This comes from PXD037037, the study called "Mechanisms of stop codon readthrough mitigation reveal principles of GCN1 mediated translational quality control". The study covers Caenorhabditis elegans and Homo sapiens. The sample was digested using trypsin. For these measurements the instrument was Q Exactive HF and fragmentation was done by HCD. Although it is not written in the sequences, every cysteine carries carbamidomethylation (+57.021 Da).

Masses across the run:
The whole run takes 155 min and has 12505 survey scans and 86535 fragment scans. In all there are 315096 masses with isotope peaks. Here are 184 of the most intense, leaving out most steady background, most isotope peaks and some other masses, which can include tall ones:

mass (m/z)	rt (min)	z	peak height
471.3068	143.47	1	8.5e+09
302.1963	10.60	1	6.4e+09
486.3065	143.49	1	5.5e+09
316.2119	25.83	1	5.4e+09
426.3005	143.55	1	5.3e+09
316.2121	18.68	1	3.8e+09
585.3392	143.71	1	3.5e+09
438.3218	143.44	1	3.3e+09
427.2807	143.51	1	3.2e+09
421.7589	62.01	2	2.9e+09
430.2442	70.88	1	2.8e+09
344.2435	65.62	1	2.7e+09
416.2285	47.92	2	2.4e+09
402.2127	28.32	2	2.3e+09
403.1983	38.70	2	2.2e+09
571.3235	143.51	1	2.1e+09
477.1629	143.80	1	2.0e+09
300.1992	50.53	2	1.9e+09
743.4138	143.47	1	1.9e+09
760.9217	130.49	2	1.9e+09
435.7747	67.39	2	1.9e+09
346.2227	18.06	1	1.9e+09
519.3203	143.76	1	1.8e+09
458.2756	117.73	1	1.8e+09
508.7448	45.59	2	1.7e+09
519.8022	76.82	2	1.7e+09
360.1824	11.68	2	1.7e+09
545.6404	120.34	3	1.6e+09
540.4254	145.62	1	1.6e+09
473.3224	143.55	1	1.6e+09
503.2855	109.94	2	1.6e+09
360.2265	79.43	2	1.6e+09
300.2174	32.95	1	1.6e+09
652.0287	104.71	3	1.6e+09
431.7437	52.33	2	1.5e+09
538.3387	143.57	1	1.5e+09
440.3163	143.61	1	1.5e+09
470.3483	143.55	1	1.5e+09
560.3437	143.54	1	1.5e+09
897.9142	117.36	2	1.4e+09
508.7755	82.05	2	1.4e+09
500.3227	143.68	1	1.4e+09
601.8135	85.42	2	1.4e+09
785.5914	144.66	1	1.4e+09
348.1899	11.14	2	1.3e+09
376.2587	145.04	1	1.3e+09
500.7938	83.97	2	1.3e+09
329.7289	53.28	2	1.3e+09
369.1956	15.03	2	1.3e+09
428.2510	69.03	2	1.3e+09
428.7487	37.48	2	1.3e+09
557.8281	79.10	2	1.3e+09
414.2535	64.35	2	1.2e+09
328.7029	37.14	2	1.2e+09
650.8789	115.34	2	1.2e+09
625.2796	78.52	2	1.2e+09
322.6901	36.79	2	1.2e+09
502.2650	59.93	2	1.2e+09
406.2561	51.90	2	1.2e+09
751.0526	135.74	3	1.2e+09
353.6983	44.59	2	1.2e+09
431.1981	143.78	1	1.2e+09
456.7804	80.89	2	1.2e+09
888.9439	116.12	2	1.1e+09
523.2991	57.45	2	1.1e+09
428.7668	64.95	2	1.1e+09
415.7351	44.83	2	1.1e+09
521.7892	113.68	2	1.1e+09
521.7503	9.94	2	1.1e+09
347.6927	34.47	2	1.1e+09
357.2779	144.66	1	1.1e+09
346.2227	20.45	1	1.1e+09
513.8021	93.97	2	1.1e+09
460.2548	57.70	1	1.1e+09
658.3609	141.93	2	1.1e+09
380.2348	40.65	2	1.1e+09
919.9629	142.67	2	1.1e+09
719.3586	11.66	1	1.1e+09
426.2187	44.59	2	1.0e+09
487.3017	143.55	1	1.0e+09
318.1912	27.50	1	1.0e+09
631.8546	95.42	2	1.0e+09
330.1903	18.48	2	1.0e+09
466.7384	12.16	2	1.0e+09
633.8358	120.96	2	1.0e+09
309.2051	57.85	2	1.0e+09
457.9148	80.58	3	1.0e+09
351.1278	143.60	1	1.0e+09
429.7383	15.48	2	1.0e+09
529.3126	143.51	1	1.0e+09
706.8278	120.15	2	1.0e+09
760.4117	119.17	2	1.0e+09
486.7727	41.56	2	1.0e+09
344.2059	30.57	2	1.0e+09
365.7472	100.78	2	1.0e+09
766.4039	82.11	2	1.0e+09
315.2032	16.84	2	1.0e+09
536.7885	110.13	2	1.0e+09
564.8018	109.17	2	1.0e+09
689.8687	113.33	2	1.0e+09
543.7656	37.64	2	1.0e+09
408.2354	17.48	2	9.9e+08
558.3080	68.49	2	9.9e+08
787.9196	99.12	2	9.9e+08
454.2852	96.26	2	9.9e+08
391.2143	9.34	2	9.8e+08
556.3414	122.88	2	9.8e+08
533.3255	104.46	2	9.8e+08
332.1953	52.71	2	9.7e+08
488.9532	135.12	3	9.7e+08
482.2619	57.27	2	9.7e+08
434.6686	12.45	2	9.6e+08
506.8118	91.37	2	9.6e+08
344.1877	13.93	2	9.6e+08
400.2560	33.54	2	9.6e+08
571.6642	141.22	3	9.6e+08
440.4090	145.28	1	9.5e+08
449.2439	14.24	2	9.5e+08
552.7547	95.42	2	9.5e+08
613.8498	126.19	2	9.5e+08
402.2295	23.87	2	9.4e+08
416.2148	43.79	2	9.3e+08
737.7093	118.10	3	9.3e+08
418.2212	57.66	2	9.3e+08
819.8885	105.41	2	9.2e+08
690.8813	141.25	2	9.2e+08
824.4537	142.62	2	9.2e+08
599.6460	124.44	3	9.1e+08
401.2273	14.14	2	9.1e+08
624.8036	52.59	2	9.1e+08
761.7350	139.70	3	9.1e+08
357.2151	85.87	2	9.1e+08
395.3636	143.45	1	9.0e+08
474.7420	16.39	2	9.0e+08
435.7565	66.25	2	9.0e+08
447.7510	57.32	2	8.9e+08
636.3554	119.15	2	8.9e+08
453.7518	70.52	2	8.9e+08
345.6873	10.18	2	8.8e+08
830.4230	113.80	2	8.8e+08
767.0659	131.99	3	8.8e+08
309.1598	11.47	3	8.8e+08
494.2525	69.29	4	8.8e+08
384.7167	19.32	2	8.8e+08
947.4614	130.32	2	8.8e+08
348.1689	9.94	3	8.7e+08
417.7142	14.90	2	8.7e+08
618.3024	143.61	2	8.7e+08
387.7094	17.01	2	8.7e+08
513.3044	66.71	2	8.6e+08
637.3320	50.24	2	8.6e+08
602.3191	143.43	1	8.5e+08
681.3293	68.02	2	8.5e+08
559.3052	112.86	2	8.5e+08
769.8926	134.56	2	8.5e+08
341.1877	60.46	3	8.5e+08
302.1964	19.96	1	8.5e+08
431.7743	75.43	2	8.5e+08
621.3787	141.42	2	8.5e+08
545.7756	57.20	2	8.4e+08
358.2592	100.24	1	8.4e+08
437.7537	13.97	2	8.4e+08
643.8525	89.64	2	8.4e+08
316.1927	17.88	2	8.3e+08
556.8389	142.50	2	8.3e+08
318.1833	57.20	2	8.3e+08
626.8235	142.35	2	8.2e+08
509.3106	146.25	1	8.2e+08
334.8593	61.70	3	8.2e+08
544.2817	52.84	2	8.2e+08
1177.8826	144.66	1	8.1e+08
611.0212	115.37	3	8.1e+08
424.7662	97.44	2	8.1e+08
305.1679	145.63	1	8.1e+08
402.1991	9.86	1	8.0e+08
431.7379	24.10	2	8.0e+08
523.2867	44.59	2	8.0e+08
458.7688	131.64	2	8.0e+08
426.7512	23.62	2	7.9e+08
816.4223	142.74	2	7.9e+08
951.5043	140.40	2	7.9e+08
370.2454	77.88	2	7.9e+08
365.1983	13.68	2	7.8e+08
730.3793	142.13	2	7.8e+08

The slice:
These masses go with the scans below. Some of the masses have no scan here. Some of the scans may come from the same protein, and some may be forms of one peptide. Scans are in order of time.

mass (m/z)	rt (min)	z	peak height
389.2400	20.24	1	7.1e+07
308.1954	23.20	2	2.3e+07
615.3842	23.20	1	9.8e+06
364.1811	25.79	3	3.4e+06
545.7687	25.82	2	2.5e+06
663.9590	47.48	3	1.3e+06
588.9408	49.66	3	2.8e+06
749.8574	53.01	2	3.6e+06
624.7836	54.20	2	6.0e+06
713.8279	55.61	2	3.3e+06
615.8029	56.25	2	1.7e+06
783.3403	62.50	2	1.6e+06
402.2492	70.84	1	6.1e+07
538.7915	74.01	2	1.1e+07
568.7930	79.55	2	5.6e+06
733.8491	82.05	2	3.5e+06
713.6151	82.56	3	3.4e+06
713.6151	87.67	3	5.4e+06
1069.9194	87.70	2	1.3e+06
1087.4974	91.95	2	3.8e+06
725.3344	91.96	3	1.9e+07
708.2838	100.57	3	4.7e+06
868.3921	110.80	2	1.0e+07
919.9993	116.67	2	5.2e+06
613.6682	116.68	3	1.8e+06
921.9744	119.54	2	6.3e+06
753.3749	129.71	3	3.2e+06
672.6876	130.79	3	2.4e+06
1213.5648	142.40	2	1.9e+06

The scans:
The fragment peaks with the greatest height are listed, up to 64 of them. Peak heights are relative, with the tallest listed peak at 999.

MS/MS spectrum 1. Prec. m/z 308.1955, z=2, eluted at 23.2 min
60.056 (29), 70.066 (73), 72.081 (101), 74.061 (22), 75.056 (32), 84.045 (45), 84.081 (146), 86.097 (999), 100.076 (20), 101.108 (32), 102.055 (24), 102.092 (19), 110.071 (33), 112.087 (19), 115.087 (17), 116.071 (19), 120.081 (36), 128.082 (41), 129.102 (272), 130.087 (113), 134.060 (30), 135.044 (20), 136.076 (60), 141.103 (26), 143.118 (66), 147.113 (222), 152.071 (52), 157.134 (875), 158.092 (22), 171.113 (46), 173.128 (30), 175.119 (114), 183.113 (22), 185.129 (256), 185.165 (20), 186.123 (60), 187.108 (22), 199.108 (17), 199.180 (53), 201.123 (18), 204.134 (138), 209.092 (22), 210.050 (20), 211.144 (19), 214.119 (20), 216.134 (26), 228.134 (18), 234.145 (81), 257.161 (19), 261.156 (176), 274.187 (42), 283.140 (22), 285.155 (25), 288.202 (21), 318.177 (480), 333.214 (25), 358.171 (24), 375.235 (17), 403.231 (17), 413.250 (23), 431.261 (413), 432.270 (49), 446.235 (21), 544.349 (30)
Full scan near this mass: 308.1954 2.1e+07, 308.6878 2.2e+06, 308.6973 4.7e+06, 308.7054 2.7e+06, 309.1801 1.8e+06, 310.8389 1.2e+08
Sequence: ALLGGGK
Match confidence: 95%
Annotated peaks:
y(1) 147.113
y(2) 204.134
y(3) 261.156
y(4) 318.177
y(5) 431.261
y(5)^2 216.134
y(6) 544.349
b(2) 185.129
y(1)-18 129.102
y(1)-17 130.087
y(2)-18 186.123
y(2)-17 187.108
a(2) 157.134
internal-LG-28 143.118
internal-LG 171.113
internal-LGG 228.134
internal-LGGG 285.155
Imm-K-17 84.081
Imm-L/I 86.097
Imm-K 101.108

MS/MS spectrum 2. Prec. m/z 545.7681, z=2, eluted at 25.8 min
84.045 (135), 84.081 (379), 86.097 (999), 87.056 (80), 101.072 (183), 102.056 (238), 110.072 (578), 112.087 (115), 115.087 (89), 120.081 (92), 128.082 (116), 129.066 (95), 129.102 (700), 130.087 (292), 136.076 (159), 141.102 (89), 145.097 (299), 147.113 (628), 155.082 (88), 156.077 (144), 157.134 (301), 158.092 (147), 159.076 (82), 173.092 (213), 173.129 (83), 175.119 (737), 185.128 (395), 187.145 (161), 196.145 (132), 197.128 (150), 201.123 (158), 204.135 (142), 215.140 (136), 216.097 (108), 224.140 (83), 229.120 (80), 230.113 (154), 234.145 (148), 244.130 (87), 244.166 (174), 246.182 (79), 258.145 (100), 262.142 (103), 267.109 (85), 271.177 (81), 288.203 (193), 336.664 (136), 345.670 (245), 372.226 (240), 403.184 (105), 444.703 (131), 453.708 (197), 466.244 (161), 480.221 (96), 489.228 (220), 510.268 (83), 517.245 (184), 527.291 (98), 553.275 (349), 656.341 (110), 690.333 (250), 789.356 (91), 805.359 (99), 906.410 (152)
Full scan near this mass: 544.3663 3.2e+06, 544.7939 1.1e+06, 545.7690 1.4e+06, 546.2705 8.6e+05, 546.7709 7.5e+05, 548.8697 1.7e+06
Sequence: LATDHSGFSR
Match confidence: 99%
Annotated peaks:
y(1) 175.119
y(4) 466.244
y(5) 553.275
y(6) 690.333
y(6)^2 345.670
y(7) 805.359
y(7)^2 403.184
y(8) 906.410
y(8)^2 453.708
y(9)^2 489.228
b(2) 185.128
y(1)-17 158.092
y(6)-18^2 336.664
y(8)-18^2 444.703
y(9)-18^2 480.221
a(2) 157.134
internal-AT-28 145.097
internal-AT-18 155.082
internal-AT 173.092
Imm-L/I 86.097
Imm-H 110.072
Imm-R-17 112.087
Imm-F 120.081

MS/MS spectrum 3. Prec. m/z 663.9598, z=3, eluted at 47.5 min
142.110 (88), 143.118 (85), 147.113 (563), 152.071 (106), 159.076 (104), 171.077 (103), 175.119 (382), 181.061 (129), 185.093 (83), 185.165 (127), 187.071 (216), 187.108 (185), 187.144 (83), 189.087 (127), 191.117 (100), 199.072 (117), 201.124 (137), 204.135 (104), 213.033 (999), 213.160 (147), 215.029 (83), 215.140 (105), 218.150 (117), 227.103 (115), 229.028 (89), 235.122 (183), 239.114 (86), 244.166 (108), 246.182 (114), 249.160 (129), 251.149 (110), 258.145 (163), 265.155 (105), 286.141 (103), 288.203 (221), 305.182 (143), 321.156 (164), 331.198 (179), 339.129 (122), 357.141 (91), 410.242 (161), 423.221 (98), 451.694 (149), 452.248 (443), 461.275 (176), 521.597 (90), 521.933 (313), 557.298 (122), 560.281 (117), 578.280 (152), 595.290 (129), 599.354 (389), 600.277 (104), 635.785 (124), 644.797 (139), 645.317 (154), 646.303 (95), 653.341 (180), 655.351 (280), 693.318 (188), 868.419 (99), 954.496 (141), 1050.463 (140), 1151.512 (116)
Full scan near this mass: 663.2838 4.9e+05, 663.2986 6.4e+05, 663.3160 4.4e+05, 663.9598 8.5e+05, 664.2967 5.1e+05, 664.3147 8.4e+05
Sequence: ESGTETPHTGGFNDHFEK
Match confidence: 90%
Annotated peaks:
y(1) 147.113
y(3) 423.221
y(4) 560.281
y(9) 1050.463
y(10) 1151.512
y(11)^2 644.797
y(12)^2 693.318
y(2)-18 258.145
y(11)-18^2 635.785
b(2)-18 199.072
b(4)-18 357.141
a(2) 189.087

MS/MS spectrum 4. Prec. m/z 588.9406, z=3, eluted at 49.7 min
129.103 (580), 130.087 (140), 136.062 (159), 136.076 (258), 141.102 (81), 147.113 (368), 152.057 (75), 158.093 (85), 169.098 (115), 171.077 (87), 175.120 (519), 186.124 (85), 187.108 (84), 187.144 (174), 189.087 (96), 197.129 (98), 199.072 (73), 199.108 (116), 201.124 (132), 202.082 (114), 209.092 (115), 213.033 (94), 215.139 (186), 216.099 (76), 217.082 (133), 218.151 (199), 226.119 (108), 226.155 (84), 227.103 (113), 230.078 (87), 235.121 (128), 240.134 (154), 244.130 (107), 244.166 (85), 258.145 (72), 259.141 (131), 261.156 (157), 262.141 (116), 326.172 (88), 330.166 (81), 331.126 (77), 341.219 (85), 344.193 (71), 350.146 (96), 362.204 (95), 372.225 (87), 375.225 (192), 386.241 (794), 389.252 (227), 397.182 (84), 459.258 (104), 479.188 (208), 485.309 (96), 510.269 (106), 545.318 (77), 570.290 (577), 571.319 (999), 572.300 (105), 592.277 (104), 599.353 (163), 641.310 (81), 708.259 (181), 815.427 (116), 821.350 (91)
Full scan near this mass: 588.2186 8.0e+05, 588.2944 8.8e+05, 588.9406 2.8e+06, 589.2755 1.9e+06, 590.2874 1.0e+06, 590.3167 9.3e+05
Sequence: NDPHDEIESENVPAAK
Match confidence: 99%
Annotated peaks:
y(1) 147.113
y(2) 218.151
y(4) 386.241
y(5) 485.309
y(6) 599.353
y(8) 815.427
b(2) 230.078
b(6) 708.259
b(7) 821.350
y(1)-18 129.103
y(1)-17 130.087
y(2)-17 201.124
a(2) 202.082
internal-PAA 240.134
internal-IES 330.166
internal-SEN 331.126
internal-DPH 350.146
internal-PHDE 479.188
internal-PHDEI 592.277

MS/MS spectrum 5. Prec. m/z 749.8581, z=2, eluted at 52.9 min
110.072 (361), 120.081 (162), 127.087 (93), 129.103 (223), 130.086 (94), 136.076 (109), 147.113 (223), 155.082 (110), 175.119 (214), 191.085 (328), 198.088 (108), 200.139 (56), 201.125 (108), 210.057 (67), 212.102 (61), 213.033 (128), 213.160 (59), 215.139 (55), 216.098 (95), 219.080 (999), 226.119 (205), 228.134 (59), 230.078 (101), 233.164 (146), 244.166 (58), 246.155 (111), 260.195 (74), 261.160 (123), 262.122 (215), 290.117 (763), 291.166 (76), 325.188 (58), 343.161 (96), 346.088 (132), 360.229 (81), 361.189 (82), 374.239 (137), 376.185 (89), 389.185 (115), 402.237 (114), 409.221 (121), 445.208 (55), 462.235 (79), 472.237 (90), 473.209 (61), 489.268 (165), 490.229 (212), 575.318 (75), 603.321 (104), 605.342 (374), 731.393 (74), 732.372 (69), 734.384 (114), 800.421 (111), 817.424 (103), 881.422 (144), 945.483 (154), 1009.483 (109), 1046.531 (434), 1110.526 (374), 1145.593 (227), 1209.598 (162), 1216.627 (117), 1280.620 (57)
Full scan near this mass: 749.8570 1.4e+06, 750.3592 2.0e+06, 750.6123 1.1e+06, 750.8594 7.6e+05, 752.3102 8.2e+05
Sequence: M(ox)AAVTQM(ox)EPVYAR
Match confidence: 99%
Annotated peaks:
y(1) 175.119
y(2) 246.155
y(3) 409.221
y(5) 605.342
y(6) 734.384
y(7) 881.422
y(8) 1009.483
y(9) 1110.526
y(10) 1209.598
y(11) 1280.620
b(2) 219.080
b(3) 290.117
b(4) 389.185
b(5) 490.229
y(7)-64 817.424
y(8)-64 945.483
y(9)-64 1046.531
y(10)-64 1145.593
y(11)-64 1216.627
b(2)-64 155.082
b(3)-64 226.119
b(4)-64 325.188
a(2) 191.085
a(3) 262.122
a(4) 361.189
internal-VT 201.125
internal-M(ox)EPV 473.209
Imm-Y 136.076

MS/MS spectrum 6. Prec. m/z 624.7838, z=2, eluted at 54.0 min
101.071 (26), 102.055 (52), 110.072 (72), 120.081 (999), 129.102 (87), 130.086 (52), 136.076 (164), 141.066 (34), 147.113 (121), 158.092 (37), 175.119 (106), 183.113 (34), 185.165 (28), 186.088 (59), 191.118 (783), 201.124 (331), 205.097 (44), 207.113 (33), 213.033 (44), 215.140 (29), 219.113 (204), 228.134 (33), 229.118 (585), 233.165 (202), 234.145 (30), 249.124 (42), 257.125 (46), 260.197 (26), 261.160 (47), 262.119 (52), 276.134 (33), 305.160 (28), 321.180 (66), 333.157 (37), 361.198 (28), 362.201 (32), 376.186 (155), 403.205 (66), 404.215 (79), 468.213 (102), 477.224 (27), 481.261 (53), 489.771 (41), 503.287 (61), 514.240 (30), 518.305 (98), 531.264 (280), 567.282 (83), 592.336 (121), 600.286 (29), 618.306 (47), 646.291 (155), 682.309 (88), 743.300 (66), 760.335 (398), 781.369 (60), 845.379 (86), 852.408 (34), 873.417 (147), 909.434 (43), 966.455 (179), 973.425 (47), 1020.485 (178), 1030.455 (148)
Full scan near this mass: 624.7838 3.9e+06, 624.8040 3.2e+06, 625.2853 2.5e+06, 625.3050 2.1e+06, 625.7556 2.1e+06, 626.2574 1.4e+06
Sequence: AFGGAYDVM(ox)SSK
Match confidence: 99%
Annotated peaks:
y(1) 147.113
y(2) 234.145
y(3) 321.180
y(4) 468.213
y(5) 567.282
y(6) 682.309
y(7) 845.379
y(9) 973.425
y(10) 1030.455
b(2) 219.113
b(3) 276.134
b(4) 333.157
y(1)-18 129.102
y(1)-17 130.086
y(4)-64 404.215
y(5)-64 503.287
y(6)-64 618.306
y(7)-64 781.369
y(8)-64 852.408
y(9)-64 909.434
y(10)-64 966.455
a(2) 191.118
a(4) 305.160
internal-GGA 186.088
internal-FG 205.097
internal-FGG 262.119
Imm-F 120.081
Imm-Y 136.076
Likely co-fragmented peptide: VEFINDQNNR, 2+, precursor 624.80. Ions: y(1) 175.119, b(2) 229.118, b(3) 376.186, y(3) 403.205, y(4) 531.264, y(5) 646.291, y(6) 760.335, y(7) 873.417, y(8) 1020.485

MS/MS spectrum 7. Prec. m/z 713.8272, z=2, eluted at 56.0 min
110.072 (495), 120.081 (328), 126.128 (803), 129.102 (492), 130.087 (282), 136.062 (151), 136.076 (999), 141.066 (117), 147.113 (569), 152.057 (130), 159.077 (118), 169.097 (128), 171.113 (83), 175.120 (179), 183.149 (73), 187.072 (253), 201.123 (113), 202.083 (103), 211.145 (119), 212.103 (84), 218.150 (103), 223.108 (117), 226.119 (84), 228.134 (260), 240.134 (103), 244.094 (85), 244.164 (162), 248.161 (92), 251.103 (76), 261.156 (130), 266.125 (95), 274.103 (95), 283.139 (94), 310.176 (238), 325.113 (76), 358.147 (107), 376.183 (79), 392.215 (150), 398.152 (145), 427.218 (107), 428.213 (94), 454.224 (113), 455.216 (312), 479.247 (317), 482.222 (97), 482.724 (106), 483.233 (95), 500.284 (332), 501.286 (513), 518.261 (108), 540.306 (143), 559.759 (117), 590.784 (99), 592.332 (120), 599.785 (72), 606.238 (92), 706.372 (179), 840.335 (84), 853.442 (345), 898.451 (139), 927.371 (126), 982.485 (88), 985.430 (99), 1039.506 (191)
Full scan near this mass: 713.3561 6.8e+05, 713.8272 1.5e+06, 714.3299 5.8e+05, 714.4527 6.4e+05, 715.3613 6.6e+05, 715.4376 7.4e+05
Sequence: ADSNGEFNLSGSTK
Match confidence: 99%
Annotated peaks:
y(1) 147.113
y(2) 248.161
y(4) 392.215
y(5) 479.247
y(6) 592.332
y(7) 706.372
y(8) 853.442
y(9) 982.485
y(10) 1039.506
b(2) 187.072
b(3) 274.103
y(1)-18 129.102
y(1)-17 130.087
y(9)-17^2 483.233
a(2) 159.077
Imm-F 120.081

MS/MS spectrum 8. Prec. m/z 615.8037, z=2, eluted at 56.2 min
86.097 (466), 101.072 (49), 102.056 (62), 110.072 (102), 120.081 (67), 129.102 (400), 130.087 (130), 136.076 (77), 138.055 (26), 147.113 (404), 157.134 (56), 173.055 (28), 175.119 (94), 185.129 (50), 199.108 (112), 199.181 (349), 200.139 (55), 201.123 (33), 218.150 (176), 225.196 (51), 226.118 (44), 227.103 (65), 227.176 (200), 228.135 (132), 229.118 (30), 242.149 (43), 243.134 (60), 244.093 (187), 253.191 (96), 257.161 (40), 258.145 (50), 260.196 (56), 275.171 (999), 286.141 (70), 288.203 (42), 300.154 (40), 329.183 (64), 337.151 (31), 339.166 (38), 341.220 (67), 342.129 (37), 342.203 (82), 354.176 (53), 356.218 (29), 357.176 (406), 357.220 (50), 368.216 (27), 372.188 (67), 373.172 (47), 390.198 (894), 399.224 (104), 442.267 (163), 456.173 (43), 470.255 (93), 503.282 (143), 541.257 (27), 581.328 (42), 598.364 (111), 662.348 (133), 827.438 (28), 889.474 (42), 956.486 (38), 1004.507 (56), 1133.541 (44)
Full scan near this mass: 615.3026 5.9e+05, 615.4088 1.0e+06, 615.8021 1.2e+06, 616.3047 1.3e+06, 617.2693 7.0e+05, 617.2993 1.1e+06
Sequence: PEDNISASELR
Match confidence: 85%
Could also be: anything else (confidence 15%)
Annotated peaks:
y(1) 175.119
y(2) 288.203
y(6) 662.348
y(8) 889.474
y(9) 1004.507
y(10) 1133.541
b(2) 227.103
b(3) 342.129
b(4) 456.173
a(2) 199.108
Imm-L/I 86.097
Imm-E 102.056

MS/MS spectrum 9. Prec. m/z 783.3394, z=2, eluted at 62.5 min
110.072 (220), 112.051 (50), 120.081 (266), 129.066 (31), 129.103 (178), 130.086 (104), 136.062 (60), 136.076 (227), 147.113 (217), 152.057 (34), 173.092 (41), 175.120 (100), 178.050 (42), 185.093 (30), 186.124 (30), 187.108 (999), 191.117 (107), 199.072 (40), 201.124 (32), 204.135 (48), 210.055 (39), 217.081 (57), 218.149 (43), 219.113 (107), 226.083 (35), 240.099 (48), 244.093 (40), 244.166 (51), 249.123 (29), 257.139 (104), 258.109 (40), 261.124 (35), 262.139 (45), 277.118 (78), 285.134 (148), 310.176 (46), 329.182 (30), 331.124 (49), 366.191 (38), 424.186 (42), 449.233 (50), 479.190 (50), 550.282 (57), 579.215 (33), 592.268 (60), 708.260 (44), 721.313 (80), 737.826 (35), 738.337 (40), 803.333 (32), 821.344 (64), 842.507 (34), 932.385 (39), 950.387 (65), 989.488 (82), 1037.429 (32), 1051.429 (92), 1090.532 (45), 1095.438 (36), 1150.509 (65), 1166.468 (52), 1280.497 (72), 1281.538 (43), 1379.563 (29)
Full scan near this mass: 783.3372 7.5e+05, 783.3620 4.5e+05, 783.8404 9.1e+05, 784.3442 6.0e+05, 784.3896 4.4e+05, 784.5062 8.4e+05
Relative to scan 4, this peptide measures about 199.14 Da lighter. The peaks in common include scan 4's b(6) and b(7). Shifted by that mass: scan 4's y(4) to 187.108 (y(2) here).
Sequence: NDPHDEIESENVPA
Match confidence: 99%
Annotated peaks:
y(2) 187.108
b(5) 579.215
b(6) 708.260
b(7) 821.344
b(8) 950.387
b(9) 1037.429
b(10) 1166.468
b(11) 1280.497
b(12) 1379.563
b(7)-18 803.333
b(8)-18 932.385
internal-SEN 331.124
internal-PHDE 479.190
internal-PHDEIE 721.313
Imm-H 110.072

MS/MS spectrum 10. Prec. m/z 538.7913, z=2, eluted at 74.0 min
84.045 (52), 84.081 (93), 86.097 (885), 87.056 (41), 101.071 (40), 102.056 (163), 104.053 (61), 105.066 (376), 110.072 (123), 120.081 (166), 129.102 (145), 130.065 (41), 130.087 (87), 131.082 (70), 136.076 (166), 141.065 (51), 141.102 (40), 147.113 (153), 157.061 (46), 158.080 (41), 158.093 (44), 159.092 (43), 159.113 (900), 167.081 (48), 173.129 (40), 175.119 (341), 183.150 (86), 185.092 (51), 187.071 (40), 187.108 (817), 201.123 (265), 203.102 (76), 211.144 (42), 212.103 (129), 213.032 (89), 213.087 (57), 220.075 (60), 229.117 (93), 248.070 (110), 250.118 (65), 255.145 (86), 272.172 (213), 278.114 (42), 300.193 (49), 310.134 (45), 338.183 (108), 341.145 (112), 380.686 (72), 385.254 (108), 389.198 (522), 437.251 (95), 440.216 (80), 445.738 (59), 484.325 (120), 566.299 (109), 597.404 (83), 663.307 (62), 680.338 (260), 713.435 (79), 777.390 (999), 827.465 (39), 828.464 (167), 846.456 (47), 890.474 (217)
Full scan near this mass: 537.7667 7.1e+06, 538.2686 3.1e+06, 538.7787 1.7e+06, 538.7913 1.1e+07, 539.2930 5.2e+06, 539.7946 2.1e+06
Sequence: SVLPNEVYR
Match confidence: 99%
Annotated peaks:
y(1) 175.119
y(2) 338.183
y(3) 437.251
y(4) 566.299
y(5) 680.338
y(6) 777.390
y(6)^2 389.198
y(7) 890.474
y(7)^2 445.738
b(2) 187.108
b(3) 300.193
y(1)-17 158.093
y(5)-17 663.307
y(6)-17^2 380.686
a(2) 159.113
internal-LP-28 183.150
internal-EV-28 201.123
internal-LP 211.144
internal-PN 212.103
internal-EV 229.117
internal-PNE 341.145
internal-PNEV 440.216
Imm-E-18 84.045
Imm-L/I 86.097
Imm-N 87.056
Imm-E 102.056
Imm-Y 136.076
Likely co-fragmented peptide: SCDDIVIPR, 2+, precursor 537.77. Ions: b(2) 248.070, y(2) 272.172, y(3) 385.254, y(4) 484.325, y(5) 597.404, y(7) 827.465

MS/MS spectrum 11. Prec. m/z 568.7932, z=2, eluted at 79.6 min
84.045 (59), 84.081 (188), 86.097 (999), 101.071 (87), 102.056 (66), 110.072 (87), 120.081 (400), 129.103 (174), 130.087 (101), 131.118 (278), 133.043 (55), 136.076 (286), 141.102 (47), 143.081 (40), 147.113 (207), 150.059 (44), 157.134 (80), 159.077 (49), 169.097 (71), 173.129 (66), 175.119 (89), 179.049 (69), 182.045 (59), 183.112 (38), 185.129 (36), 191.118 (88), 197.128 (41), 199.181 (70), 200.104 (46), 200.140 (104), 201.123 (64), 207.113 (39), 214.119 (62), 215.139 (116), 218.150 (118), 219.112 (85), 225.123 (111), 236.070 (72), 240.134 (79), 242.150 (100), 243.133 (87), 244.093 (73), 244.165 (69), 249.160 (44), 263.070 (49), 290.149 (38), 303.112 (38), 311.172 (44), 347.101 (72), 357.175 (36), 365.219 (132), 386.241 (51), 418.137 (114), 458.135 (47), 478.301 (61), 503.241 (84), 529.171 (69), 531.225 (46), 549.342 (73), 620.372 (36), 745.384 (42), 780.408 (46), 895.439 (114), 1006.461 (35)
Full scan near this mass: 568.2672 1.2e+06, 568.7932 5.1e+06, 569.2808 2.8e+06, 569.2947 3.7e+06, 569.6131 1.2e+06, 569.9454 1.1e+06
Sequence: LQDCAALFAK
Match confidence: 99%
Annotated peaks:
y(1) 147.113
y(2) 218.150
y(3) 365.219
y(4) 478.301
y(5) 549.342
y(6) 620.372
y(7) 780.408
y(8) 895.439
b(2) 242.150
b(3) 357.175
y(1)-18 129.103
y(1)-17 130.087
y(2)-18 200.140
y(2)-17 201.123
y(9)-17 1006.461
y(9)-18^2 503.241
b(2)-17 225.123
internal-AA 143.081
internal-AL-28 157.134
internal-AL 185.129
internal-FA-28 191.118
internal-FA 219.112
internal-QD 244.093
internal-CAA 303.112
internal-DCA 347.101
internal-DCAA 418.137
Imm-Q-17 84.045
Imm-K-17 84.081
Imm-L/I 86.097
Imm-Q 101.071
Imm-F 120.081
Imm-C(cam) 133.043

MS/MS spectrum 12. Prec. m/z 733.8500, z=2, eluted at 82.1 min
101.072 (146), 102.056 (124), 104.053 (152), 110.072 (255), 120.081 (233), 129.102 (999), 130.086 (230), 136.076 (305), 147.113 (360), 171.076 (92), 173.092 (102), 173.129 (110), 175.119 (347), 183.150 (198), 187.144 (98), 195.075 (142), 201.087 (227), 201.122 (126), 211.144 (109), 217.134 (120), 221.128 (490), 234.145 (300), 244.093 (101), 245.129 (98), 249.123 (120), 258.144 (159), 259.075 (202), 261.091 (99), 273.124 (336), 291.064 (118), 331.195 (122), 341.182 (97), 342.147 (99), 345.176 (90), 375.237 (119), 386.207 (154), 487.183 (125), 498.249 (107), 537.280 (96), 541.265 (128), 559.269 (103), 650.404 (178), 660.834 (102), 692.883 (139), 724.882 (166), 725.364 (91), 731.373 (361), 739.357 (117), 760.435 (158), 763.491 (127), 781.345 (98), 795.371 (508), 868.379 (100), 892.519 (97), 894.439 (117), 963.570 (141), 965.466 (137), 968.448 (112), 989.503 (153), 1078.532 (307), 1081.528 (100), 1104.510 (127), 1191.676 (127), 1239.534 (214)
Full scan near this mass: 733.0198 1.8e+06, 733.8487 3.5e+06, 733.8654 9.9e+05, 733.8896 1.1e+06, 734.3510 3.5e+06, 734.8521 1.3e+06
Sequence: KVCEDLN(deam)MLESK
Match confidence: 65%
Could also be: anything else (confidence 35%)
Annotated peaks:
y(1) 147.113
y(2) 234.145
y(10) 1239.534
b(9) 1104.510
y(1)-18 129.102
y(1)-17 130.086
y(3)-18 345.176
b(2)-17 211.144
Imm-E 102.056
Imm-M 104.053

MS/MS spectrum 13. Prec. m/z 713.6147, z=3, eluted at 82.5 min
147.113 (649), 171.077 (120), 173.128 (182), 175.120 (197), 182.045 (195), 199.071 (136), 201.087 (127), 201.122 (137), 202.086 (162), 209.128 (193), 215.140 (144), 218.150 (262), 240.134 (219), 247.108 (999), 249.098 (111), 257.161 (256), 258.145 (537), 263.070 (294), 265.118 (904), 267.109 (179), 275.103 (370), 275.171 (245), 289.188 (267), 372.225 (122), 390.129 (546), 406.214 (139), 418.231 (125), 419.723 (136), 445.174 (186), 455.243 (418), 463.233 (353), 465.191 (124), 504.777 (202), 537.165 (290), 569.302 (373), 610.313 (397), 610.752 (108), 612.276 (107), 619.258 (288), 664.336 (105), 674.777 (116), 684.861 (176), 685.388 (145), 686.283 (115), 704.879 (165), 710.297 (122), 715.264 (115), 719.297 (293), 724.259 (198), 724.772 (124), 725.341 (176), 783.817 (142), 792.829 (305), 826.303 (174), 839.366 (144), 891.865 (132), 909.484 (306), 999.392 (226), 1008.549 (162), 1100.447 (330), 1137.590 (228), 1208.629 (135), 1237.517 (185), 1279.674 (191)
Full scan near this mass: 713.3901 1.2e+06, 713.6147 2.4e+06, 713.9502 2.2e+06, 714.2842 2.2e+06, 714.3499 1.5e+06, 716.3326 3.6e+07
Sequence: EYDM(ox)FAEHTCNDFGMQK
Match confidence: 99%
Annotated peaks:
y(1) 147.113
y(2) 275.171
y(3) 406.214
y(4) 463.233
y(5) 610.313
y(6) 725.341
y(7) 839.366
y(8) 999.392
y(9) 1100.447
y(10) 1237.517
y(10)^2 619.258
y(12)^2 719.297
y(13)^2 792.829
y(2)-18 257.161
y(2)-17 258.145
y(10)-17^2 610.752
y(11)-18^2 674.777
y(12)-18^2 710.297
y(13)-18^2 783.817
b(2)-18 275.103
b(3)-18 390.129
b(4)-18 537.165
a(2) 265.118
internal-AE 201.087
internal-EH-18 249.098
internal-DM(ox) 263.070
internal-EH 267.109

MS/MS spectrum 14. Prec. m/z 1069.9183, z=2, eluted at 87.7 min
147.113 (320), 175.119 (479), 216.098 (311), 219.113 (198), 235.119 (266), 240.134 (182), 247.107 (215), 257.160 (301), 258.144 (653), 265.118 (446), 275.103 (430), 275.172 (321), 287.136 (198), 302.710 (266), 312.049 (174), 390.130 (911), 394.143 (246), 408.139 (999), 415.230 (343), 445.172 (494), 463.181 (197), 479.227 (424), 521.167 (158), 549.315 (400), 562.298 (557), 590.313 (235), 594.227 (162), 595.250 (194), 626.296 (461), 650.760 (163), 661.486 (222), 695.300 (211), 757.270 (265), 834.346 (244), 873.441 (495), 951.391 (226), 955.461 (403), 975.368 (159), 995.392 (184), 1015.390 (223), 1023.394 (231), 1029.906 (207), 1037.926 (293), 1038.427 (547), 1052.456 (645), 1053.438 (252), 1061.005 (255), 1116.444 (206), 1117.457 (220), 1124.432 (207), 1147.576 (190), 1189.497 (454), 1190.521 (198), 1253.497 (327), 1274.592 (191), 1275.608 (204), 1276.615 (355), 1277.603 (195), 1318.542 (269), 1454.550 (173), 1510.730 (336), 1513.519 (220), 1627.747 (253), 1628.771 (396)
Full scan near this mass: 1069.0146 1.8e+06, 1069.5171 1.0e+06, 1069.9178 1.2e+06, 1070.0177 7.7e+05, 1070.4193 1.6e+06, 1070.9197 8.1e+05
Sequence: EYDMFAEHTCNDFGM(ox)QK
Match confidence: 99%
Annotated peaks:
y(1) 147.113
y(2) 275.172
y(4) 479.227
y(5) 626.296
y(8) 1015.390
y(9) 1116.444
y(10) 1253.497
b(3) 408.139
b(8) 1023.394
b(9) 1124.432
b(12)^2 757.270
y(2)-18 257.160
y(2)-17 258.144
y(4)-64 415.230
y(5)-64 562.298
y(8)-64 951.391
y(10)-64 1189.497
y(11)-64 1318.542
b(2)-18 275.103
b(3)-18 390.130
b(4)-18 521.167
a(2) 265.118
a(8) 995.392
internal-DMF 394.143
y(9)+i 1117.457

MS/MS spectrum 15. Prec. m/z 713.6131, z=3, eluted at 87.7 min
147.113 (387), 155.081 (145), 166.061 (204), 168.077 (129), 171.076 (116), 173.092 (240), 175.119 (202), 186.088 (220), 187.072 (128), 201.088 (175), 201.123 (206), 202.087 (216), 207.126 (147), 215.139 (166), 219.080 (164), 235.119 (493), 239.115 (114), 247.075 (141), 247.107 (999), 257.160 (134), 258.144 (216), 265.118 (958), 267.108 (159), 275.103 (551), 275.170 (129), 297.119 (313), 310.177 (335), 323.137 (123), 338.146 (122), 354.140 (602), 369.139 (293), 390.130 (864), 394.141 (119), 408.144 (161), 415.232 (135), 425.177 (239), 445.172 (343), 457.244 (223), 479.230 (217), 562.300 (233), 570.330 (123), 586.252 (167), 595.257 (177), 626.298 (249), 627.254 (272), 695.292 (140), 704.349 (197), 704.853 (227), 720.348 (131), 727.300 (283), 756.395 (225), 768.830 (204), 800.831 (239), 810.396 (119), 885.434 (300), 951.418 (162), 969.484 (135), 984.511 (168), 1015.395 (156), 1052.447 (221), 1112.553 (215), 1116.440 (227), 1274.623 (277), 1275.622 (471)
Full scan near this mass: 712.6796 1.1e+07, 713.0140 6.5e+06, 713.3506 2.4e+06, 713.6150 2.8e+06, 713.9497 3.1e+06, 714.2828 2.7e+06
Same neutral mass as scan 14, at another charge and at about the same time. Shared peaks include that scan's b(3), y(1), y(2), y(4), y(5), y(8) and y(9).
Sequence: EYDMFAEHTCNDFGM(ox)QK
Match confidence: 99%
Annotated peaks:
y(1) 147.113
y(2) 275.170
y(4) 479.230
y(5) 626.298
y(8) 1015.395
y(9) 1116.440
y(10)^2 627.254
y(12)^2 727.300
y(13)^2 800.831
b(3) 408.144
y(2)-18 257.160
y(2)-17 258.144
y(4)-64 415.232
y(5)-64 562.300
y(9)-64 1052.447
y(10)-64^2 595.257
y(12)-64^2 695.292
y(13)-64^2 768.830
b(2)-18 275.103
b(3)-18 390.130
a(2) 265.118
internal-AEH 338.146
internal-DMF 394.141

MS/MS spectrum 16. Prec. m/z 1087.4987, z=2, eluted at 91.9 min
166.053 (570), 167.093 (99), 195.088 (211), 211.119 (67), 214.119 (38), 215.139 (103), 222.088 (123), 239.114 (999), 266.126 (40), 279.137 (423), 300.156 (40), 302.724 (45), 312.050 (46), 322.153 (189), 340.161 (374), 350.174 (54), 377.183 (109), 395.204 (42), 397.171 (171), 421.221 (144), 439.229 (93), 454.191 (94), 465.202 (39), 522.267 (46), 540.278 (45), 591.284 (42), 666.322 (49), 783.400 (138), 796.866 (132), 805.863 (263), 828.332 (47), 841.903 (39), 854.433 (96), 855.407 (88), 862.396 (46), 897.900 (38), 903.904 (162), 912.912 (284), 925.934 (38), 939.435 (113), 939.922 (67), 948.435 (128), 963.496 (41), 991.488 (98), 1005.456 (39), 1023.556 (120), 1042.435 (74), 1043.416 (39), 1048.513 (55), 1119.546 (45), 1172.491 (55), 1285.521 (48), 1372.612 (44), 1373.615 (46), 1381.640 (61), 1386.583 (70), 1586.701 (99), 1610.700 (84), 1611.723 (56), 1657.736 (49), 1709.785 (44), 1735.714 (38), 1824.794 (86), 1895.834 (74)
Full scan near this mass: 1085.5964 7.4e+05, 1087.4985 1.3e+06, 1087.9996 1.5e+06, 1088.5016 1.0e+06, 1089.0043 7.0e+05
Sequence: THTVTSGVAHGAFDNDVDALM(ox)
Match confidence: 99%
Annotated peaks:
y(1) 166.053
y(2) 279.137
y(3) 350.174
y(4) 465.202
b(2) 239.114
b(3) 340.161
b(4) 439.229
b(5) 540.278
b(8) 783.400
b(9) 854.433
b(10) 991.488
b(11) 1048.513
b(12) 1119.546
b(14) 1381.640
b(16) 1610.700
b(16)^2 805.863
b(17) 1709.785
b(17)^2 855.407
b(18) 1824.794
b(18)^2 912.912
b(19) 1895.834
b(19)^2 948.435
y(2)-64 215.139
b(3)-18 322.153
b(4)-18 421.221
b(5)-18 522.267
b(7)-18 666.322
b(16)-18^2 796.866
b(18)-18^2 903.904
b(19)-18^2 939.435
b(19)-17^2 939.922
a(2) 211.119
a(10) 963.496
internal-HG-28 167.093
internal-HG 195.088
internal-AHG 266.126
internal-DAL 300.156

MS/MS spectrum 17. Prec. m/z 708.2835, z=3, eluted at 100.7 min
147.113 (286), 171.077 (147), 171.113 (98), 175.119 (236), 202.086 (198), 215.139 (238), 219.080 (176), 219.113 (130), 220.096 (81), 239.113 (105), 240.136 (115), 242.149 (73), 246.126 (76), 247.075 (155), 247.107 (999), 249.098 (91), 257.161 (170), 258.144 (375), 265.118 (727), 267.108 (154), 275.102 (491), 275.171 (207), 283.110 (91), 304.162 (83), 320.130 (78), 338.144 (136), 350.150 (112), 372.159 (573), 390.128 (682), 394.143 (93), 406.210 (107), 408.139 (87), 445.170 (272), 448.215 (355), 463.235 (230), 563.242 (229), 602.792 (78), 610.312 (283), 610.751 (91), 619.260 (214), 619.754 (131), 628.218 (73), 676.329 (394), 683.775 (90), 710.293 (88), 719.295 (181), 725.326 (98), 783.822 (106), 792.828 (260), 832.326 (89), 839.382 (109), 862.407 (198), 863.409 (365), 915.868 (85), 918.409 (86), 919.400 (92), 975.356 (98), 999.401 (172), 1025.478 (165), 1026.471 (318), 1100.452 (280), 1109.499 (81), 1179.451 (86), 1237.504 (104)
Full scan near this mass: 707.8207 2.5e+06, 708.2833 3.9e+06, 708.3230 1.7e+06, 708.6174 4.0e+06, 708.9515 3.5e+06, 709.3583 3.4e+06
Compared with scan 15, this peptide measures about 15.99 Da lighter. The peaks in common include scan 15's b(3), y(1) and y(2). Moved by the same mass, divided by the ion's charge: that scan's y(4) to 463.235, y(5) to 610.312, y(8) to 999.401, y(9) to 1100.452, y(10)^2 to 619.260.
Sequence: EYDMFAEHTCNDFGMQK
Match confidence: 99%
Annotated peaks:
y(1) 147.113
y(2) 275.171
y(3) 406.210
y(4) 463.235
y(5) 610.312
y(6) 725.326
y(7) 839.382
y(8) 999.401
y(9) 1100.452
y(10) 1237.504
y(10)^2 619.260
y(11)^2 683.775
y(12)^2 719.295
y(13)^2 792.828
y(15)^2 915.868
b(3) 408.139
y(2)-18 257.161
y(2)-17 258.144
y(10)-17^2 610.751
y(12)-18^2 710.293
y(13)-18^2 783.822
b(2)-18 275.102
b(3)-18 390.128
a(2) 265.118
internal-DM-28 219.080
internal-FA 219.113
internal-HT 239.113
internal-DM 247.075
internal-EH-18 249.098
internal-EH 267.108
internal-AEH 338.144
internal-MFA 350.150
internal-DMF 394.143

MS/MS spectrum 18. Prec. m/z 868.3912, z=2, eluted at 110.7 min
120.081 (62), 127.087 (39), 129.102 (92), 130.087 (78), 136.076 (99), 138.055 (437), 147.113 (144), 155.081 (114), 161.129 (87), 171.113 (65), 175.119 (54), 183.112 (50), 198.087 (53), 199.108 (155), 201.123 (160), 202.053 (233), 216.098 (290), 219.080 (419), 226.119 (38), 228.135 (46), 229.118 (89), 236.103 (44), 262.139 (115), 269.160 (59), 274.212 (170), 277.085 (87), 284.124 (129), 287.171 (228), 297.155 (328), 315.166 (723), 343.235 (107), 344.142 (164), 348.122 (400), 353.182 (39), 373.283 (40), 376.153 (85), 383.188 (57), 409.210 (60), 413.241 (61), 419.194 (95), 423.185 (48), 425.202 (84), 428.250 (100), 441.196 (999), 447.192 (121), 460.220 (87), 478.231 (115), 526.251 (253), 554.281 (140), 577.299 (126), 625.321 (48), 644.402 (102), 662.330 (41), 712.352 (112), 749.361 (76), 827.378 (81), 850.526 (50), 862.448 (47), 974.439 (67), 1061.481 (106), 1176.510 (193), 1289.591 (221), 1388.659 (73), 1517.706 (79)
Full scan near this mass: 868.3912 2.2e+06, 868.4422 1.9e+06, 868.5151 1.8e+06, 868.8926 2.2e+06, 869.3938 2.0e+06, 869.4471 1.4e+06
Sequence: AM(ox)EVLDSFDSVTYDK
Match confidence: 99%
Annotated peaks:
y(1) 147.113
y(2) 262.139
y(3) 425.202
y(4) 526.251
y(5) 625.321
y(6) 712.352
y(7) 827.378
y(8) 974.439
y(9) 1061.481
y(10) 1176.510
y(11) 1289.591
y(12) 1388.659
y(13) 1517.706
b(2) 219.080
b(3) 348.122
b(4) 447.192
y(1)-18 129.102
y(1)-17 130.087
b(2)-64 155.081
b(3)-64 284.124
a(4) 419.194
internal-M(ox)EV 376.153
Imm-F 120.081
Imm-Y 136.076

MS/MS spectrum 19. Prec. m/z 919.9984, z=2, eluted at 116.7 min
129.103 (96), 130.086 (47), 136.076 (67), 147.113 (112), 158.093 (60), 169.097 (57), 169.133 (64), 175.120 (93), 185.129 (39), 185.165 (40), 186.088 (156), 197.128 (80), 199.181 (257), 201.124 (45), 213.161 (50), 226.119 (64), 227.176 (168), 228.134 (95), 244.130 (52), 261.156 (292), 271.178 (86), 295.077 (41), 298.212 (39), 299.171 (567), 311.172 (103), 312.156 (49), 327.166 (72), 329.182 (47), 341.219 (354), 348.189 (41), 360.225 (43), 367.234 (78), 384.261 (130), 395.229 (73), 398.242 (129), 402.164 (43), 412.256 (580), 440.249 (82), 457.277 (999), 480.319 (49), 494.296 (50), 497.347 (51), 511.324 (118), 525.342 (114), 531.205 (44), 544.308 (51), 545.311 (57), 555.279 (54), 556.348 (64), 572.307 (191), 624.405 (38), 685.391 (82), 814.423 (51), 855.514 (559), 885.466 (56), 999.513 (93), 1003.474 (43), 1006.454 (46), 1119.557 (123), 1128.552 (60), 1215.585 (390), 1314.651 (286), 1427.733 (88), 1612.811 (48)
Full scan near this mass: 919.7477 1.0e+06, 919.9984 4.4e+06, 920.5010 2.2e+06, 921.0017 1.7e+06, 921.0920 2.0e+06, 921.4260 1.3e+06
Sequence: IINALVSENAEIDPVNK
Match confidence: 99%
Annotated peaks:
y(1) 147.113
y(2) 261.156
y(3) 360.225
y(4) 457.277
y(5) 572.307
y(6) 685.391
y(7) 814.423
y(8) 885.466
y(9) 999.513
y(10) 1128.552
y(11) 1215.585
y(12) 1314.651
y(13) 1427.733
y(15) 1612.811
b(2) 227.176
b(3) 341.219
b(4) 412.256
b(5) 525.342
b(6) 624.405
y(1)-18 129.103
y(1)-17 130.086
y(2)-17 244.130
y(4)-17 440.249
y(5)-17 555.279
b(4)-17 395.229
a(2) 199.181
a(4) 384.261
a(5) 497.347
internal-NA-28 158.093
internal-PV-28 169.133
internal-AL 185.129
internal-LV-28 185.165
internal-NA 186.088
internal-PV 197.128
internal-LV 213.161
internal-IN 228.134
internal-INA 299.171
internal-PVN 311.172
internal-DPV 312.156
internal-NALV 398.242
internal-SENA 402.164

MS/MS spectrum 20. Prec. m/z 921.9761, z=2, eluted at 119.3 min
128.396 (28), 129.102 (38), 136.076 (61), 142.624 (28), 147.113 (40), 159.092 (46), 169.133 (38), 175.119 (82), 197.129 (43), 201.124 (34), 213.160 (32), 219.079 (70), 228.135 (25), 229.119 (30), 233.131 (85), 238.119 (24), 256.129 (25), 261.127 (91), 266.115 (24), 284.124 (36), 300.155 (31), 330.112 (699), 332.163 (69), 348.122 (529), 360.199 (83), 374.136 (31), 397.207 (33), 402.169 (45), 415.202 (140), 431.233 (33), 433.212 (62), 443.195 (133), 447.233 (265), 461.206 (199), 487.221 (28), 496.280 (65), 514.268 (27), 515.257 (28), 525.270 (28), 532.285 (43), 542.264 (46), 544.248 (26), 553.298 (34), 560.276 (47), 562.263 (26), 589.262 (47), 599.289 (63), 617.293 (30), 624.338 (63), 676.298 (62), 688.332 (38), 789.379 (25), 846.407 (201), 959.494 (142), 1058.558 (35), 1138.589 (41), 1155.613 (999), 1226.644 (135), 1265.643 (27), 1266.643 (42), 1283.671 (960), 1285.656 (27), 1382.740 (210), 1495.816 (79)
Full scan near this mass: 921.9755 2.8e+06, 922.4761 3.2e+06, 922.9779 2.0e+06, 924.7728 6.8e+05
Sequence: EAM(ox)LVGAPVIGLNDSGGAR
Match confidence: 99%
Annotated peaks:
y(1) 175.119
y(4) 360.199
y(5) 447.233
y(6) 562.263
y(7) 676.298
y(8) 789.379
y(9) 846.407
y(10) 959.494
y(11) 1058.558
y(12) 1155.613
y(13) 1226.644
y(14) 1283.671
y(15) 1382.740
y(16) 1495.816
b(3) 348.122
b(4) 461.206
b(5) 560.276
b(6) 617.293
b(7) 688.332
y(6)-18 544.248
y(12)-17 1138.589
y(14)-18 1265.643
y(14)-17 1266.643
b(3)-64 284.124
b(3)-18 330.112
b(4)-64 397.207
b(4)-18 443.195
b(5)-64 496.280
b(5)-18 542.264
b(6)-64 553.298
b(6)-18 599.289
b(7)-64 624.338
a(4) 433.212
internal-PV-28 169.133
internal-PV 197.129
internal-LV 213.160
internal-AM(ox) 219.079
internal-LN 228.135
internal-M(ox)L-28 233.131
internal-M(ox)L 261.127
internal-AM(ox)L 332.163
internal-AM(ox)LV 431.233

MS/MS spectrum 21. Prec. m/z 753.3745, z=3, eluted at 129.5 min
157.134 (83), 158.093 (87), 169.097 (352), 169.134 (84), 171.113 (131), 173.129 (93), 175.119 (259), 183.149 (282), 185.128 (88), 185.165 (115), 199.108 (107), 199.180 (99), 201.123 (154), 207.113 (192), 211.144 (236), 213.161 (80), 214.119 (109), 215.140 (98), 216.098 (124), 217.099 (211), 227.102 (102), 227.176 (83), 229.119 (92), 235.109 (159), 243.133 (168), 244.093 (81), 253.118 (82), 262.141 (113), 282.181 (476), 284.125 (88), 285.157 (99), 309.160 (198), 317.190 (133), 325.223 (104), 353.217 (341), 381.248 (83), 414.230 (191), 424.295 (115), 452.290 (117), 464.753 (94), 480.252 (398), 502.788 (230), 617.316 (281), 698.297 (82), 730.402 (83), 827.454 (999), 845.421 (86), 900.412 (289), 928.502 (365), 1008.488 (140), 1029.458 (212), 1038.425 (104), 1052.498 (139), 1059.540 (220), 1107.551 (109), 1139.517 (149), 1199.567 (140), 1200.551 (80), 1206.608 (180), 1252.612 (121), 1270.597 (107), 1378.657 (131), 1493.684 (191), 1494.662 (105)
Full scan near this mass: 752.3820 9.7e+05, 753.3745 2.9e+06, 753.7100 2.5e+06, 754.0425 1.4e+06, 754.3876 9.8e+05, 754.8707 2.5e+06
Sequence: APLAVNAQDGDFMTPLHYAAR
Match confidence: 99%
Annotated peaks:
y(1) 175.119
y(3) 317.190
y(4) 480.252
y(5) 617.316
y(5)^2 309.160
y(6) 730.402
y(7) 827.454
y(7)^2 414.230
y(8) 928.502
y(8)^2 464.753
y(9) 1059.540
y(10) 1206.608
y(12) 1378.657
y(13) 1493.684
b(2) 169.097
b(3) 282.181
b(4) 353.217
b(5) 452.290
b(11) 1052.498
b(12) 1199.567
y(1)-17 158.093
a(4) 325.223
a(5) 424.295
internal-LA-28 157.134
internal-AV 171.113
internal-PL-28 183.149
internal-LA 185.128
internal-TP 199.108
internal-YA-28 207.113
internal-PL 211.144
internal-VN 214.119
internal-QD-28 216.098
internal-YA 235.109
internal-QD 244.093
internal-AVN 285.157
internal-PLAV 381.248

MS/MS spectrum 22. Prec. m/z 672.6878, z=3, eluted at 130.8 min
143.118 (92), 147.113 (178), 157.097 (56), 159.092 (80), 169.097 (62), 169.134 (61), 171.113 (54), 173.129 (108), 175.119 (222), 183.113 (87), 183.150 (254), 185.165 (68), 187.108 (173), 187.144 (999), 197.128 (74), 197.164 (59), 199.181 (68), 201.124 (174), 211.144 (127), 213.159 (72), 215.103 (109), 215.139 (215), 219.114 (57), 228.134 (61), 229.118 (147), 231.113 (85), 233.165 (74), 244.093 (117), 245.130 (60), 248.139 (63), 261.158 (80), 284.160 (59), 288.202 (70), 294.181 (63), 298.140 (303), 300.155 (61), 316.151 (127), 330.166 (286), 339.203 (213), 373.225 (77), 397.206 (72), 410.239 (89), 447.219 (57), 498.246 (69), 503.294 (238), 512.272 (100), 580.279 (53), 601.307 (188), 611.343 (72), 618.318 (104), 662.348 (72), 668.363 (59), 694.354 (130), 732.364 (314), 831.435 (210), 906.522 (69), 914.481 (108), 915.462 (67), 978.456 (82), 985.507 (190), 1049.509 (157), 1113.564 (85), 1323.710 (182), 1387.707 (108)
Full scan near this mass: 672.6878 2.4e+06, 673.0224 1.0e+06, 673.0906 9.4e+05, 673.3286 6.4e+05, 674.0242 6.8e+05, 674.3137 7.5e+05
Sequence: TIDVTVPLQAM(ox)VNDSQLR
Match confidence: 99%
Annotated peaks:
y(1) 175.119
y(2) 288.202
y(4) 503.294
y(5) 618.318
y(6) 732.364
y(7) 831.435
y(8) 978.456
y(9) 1049.509
y(12) 1387.707
y(12)^2 694.354
y(16)^3 601.307
b(2) 215.139
b(3) 330.166
y(9)-64 985.507
y(10)-64 1113.564
y(10)-18^2 580.279
y(12)-64 1323.710
b(2)-18 197.128
b(5)-18 512.272
b(6)-18 611.343
a(2) 187.144
internal-VT-28 173.129
internal-VT-18 183.113
internal-PL-28 183.150
internal-DV-28 187.108
internal-VT 201.124
internal-PL 211.144
internal-DV 215.103
internal-ID 229.118
internal-DVT-18 298.140
internal-DVT 316.151
internal-PLQ 339.203
internal-PLQA 410.239

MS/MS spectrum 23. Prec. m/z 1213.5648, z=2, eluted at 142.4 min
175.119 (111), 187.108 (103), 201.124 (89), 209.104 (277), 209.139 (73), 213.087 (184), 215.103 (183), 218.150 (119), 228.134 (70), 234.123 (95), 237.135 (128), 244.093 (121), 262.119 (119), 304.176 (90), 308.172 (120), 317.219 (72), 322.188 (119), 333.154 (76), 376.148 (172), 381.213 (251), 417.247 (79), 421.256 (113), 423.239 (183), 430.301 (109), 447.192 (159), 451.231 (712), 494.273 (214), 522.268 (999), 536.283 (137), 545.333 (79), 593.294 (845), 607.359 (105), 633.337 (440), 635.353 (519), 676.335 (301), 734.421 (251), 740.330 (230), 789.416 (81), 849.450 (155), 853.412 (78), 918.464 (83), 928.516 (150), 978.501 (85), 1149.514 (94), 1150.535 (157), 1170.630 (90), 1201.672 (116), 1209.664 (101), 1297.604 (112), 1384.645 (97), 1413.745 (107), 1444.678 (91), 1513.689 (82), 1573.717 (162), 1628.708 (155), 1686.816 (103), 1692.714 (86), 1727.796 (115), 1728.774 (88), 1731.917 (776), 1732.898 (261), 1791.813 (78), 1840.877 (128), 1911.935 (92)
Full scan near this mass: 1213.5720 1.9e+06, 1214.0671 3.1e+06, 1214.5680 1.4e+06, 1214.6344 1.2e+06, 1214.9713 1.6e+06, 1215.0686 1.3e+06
Sequence: DVVHALVDEGDFFEIM(ox)PDYAK
Match confidence: 99%
Annotated peaks:
y(2) 218.150
y(3) 381.213
y(5) 593.294
y(6) 740.330
y(7) 853.412
y(14) 1692.714
b(2) 215.103
b(4) 451.231
b(5) 522.268
b(6) 635.353
b(7) 734.421
b(8) 849.450
b(9) 978.501
b(11) 1150.535
b(12) 1297.604
b(13) 1444.678
b(14) 1573.717
b(15) 1686.816
y(2)-17 201.124
y(6)-64 676.335
y(7)-64 789.416
y(8)-64 918.464
y(12)-64 1384.645
y(13)-64 1513.689
y(14)-64 1628.708
y(16)-64 1840.877
a(2) 187.108
a(4) 423.239
a(5) 494.273
a(6) 607.359
internal-HA 209.104
internal-VH-28 209.139
internal-PD 213.087
internal-VH 237.135
internal-VHA 308.172
internal-HAL 322.188
internal-PDY 376.148
internal-VHAL 421.256
internal-PDYA 447.192

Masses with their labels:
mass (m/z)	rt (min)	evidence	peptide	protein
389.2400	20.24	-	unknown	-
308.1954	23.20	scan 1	ALLGGGK	pccb-1
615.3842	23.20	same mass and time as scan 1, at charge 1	ALLGGGK	pccb-1
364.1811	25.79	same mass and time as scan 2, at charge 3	LATDHSGFSR	anp-1
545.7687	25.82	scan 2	LATDHSGFSR	anp-1
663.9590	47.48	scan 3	ESGTETPHTGGFNDHFEK	F44E2.6
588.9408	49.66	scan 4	NDPHDEIESENVPAAK	anp-1
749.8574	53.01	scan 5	M(ox)AAVTQM(ox)EPVYAR	anp-1
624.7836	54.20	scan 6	AFGGAYDVM(ox)SSK	pccb-1
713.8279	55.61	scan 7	ADSNGEFNLSGSTK	ttr-3
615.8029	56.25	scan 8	PEDNISASELR	anp-1
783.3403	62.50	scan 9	NDPHDEIESENVPA	anp-1
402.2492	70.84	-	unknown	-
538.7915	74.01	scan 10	SVLPNEVYR	F44E2.6
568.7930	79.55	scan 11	LQDCAALFAK	anp-1
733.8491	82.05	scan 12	KVCEDLN(deam)MLESK (uncertain)	pccb-1, if the peptide is right
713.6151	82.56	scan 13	EYDM(ox)FAEHTCNDFGMQK	pccb-1
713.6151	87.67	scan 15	EYDMFAEHTCNDFGM(ox)QK	pccb-1
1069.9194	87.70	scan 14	EYDMFAEHTCNDFGM(ox)QK	pccb-1
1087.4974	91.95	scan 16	THTVTSGVAHGAFDNDVDALM(ox)	pccb-1
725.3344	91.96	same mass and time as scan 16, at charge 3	THTVTSGVAHGAFDNDVDALM(ox)	pccb-1
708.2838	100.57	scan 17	EYDMFAEHTCNDFGMQK	pccb-1
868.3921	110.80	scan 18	AM(ox)EVLDSFDSVTYDK	anp-1
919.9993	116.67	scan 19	IINALVSENAEIDPVNK	trpa-1
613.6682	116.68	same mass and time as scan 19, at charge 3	IINALVSENAEIDPVNK	trpa-1
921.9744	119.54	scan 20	EAM(ox)LVGAPVIGLNDSGGAR	pccb-1
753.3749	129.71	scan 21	APLAVNAQDGDFMTPLHYAAR	trpa-1
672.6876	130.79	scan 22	TIDVTVPLQAM(ox)VNDSQLR	dnj-9
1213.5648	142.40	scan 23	DVVHALVDEGDFFEIM(ox)PDYAK	pccb-1

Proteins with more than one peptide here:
- Scans 1, 6, 13, 14, 15, 16, 17, 20 and 23: 6 peptides of Propionyl-CoA carboxylase beta chain, mitochondrial (pccb-1, Q20676). These scans cover residues 44-50, 79-95, 143-161, 245-265, 314-334 and 430-441 of its 536 residues. Scan 12 may belong here too.
- Scans 2, 4, 5, 8, 9, 11 and 18: 7 peptides of Aminopeptidase (anp-1, Q22317). These scans cover residues 59-85, 219-231, 471-485, 879-888 and 914-923 of its 988 residues.
- Scans 3 and 10: 2 peptides of Probable methionine-R-sulfoxide reductase B (F44E2.6, P34436). These scans cover residues 32-40 and 44-61 of its 152 residues.
- Scans 19 and 21: 2 peptides of Transient receptor potential cation channel subfamily A member 1 homolog (trpa-1, Q18297). These scans cover residues 73-93 and 156-172 of its 1211 residues.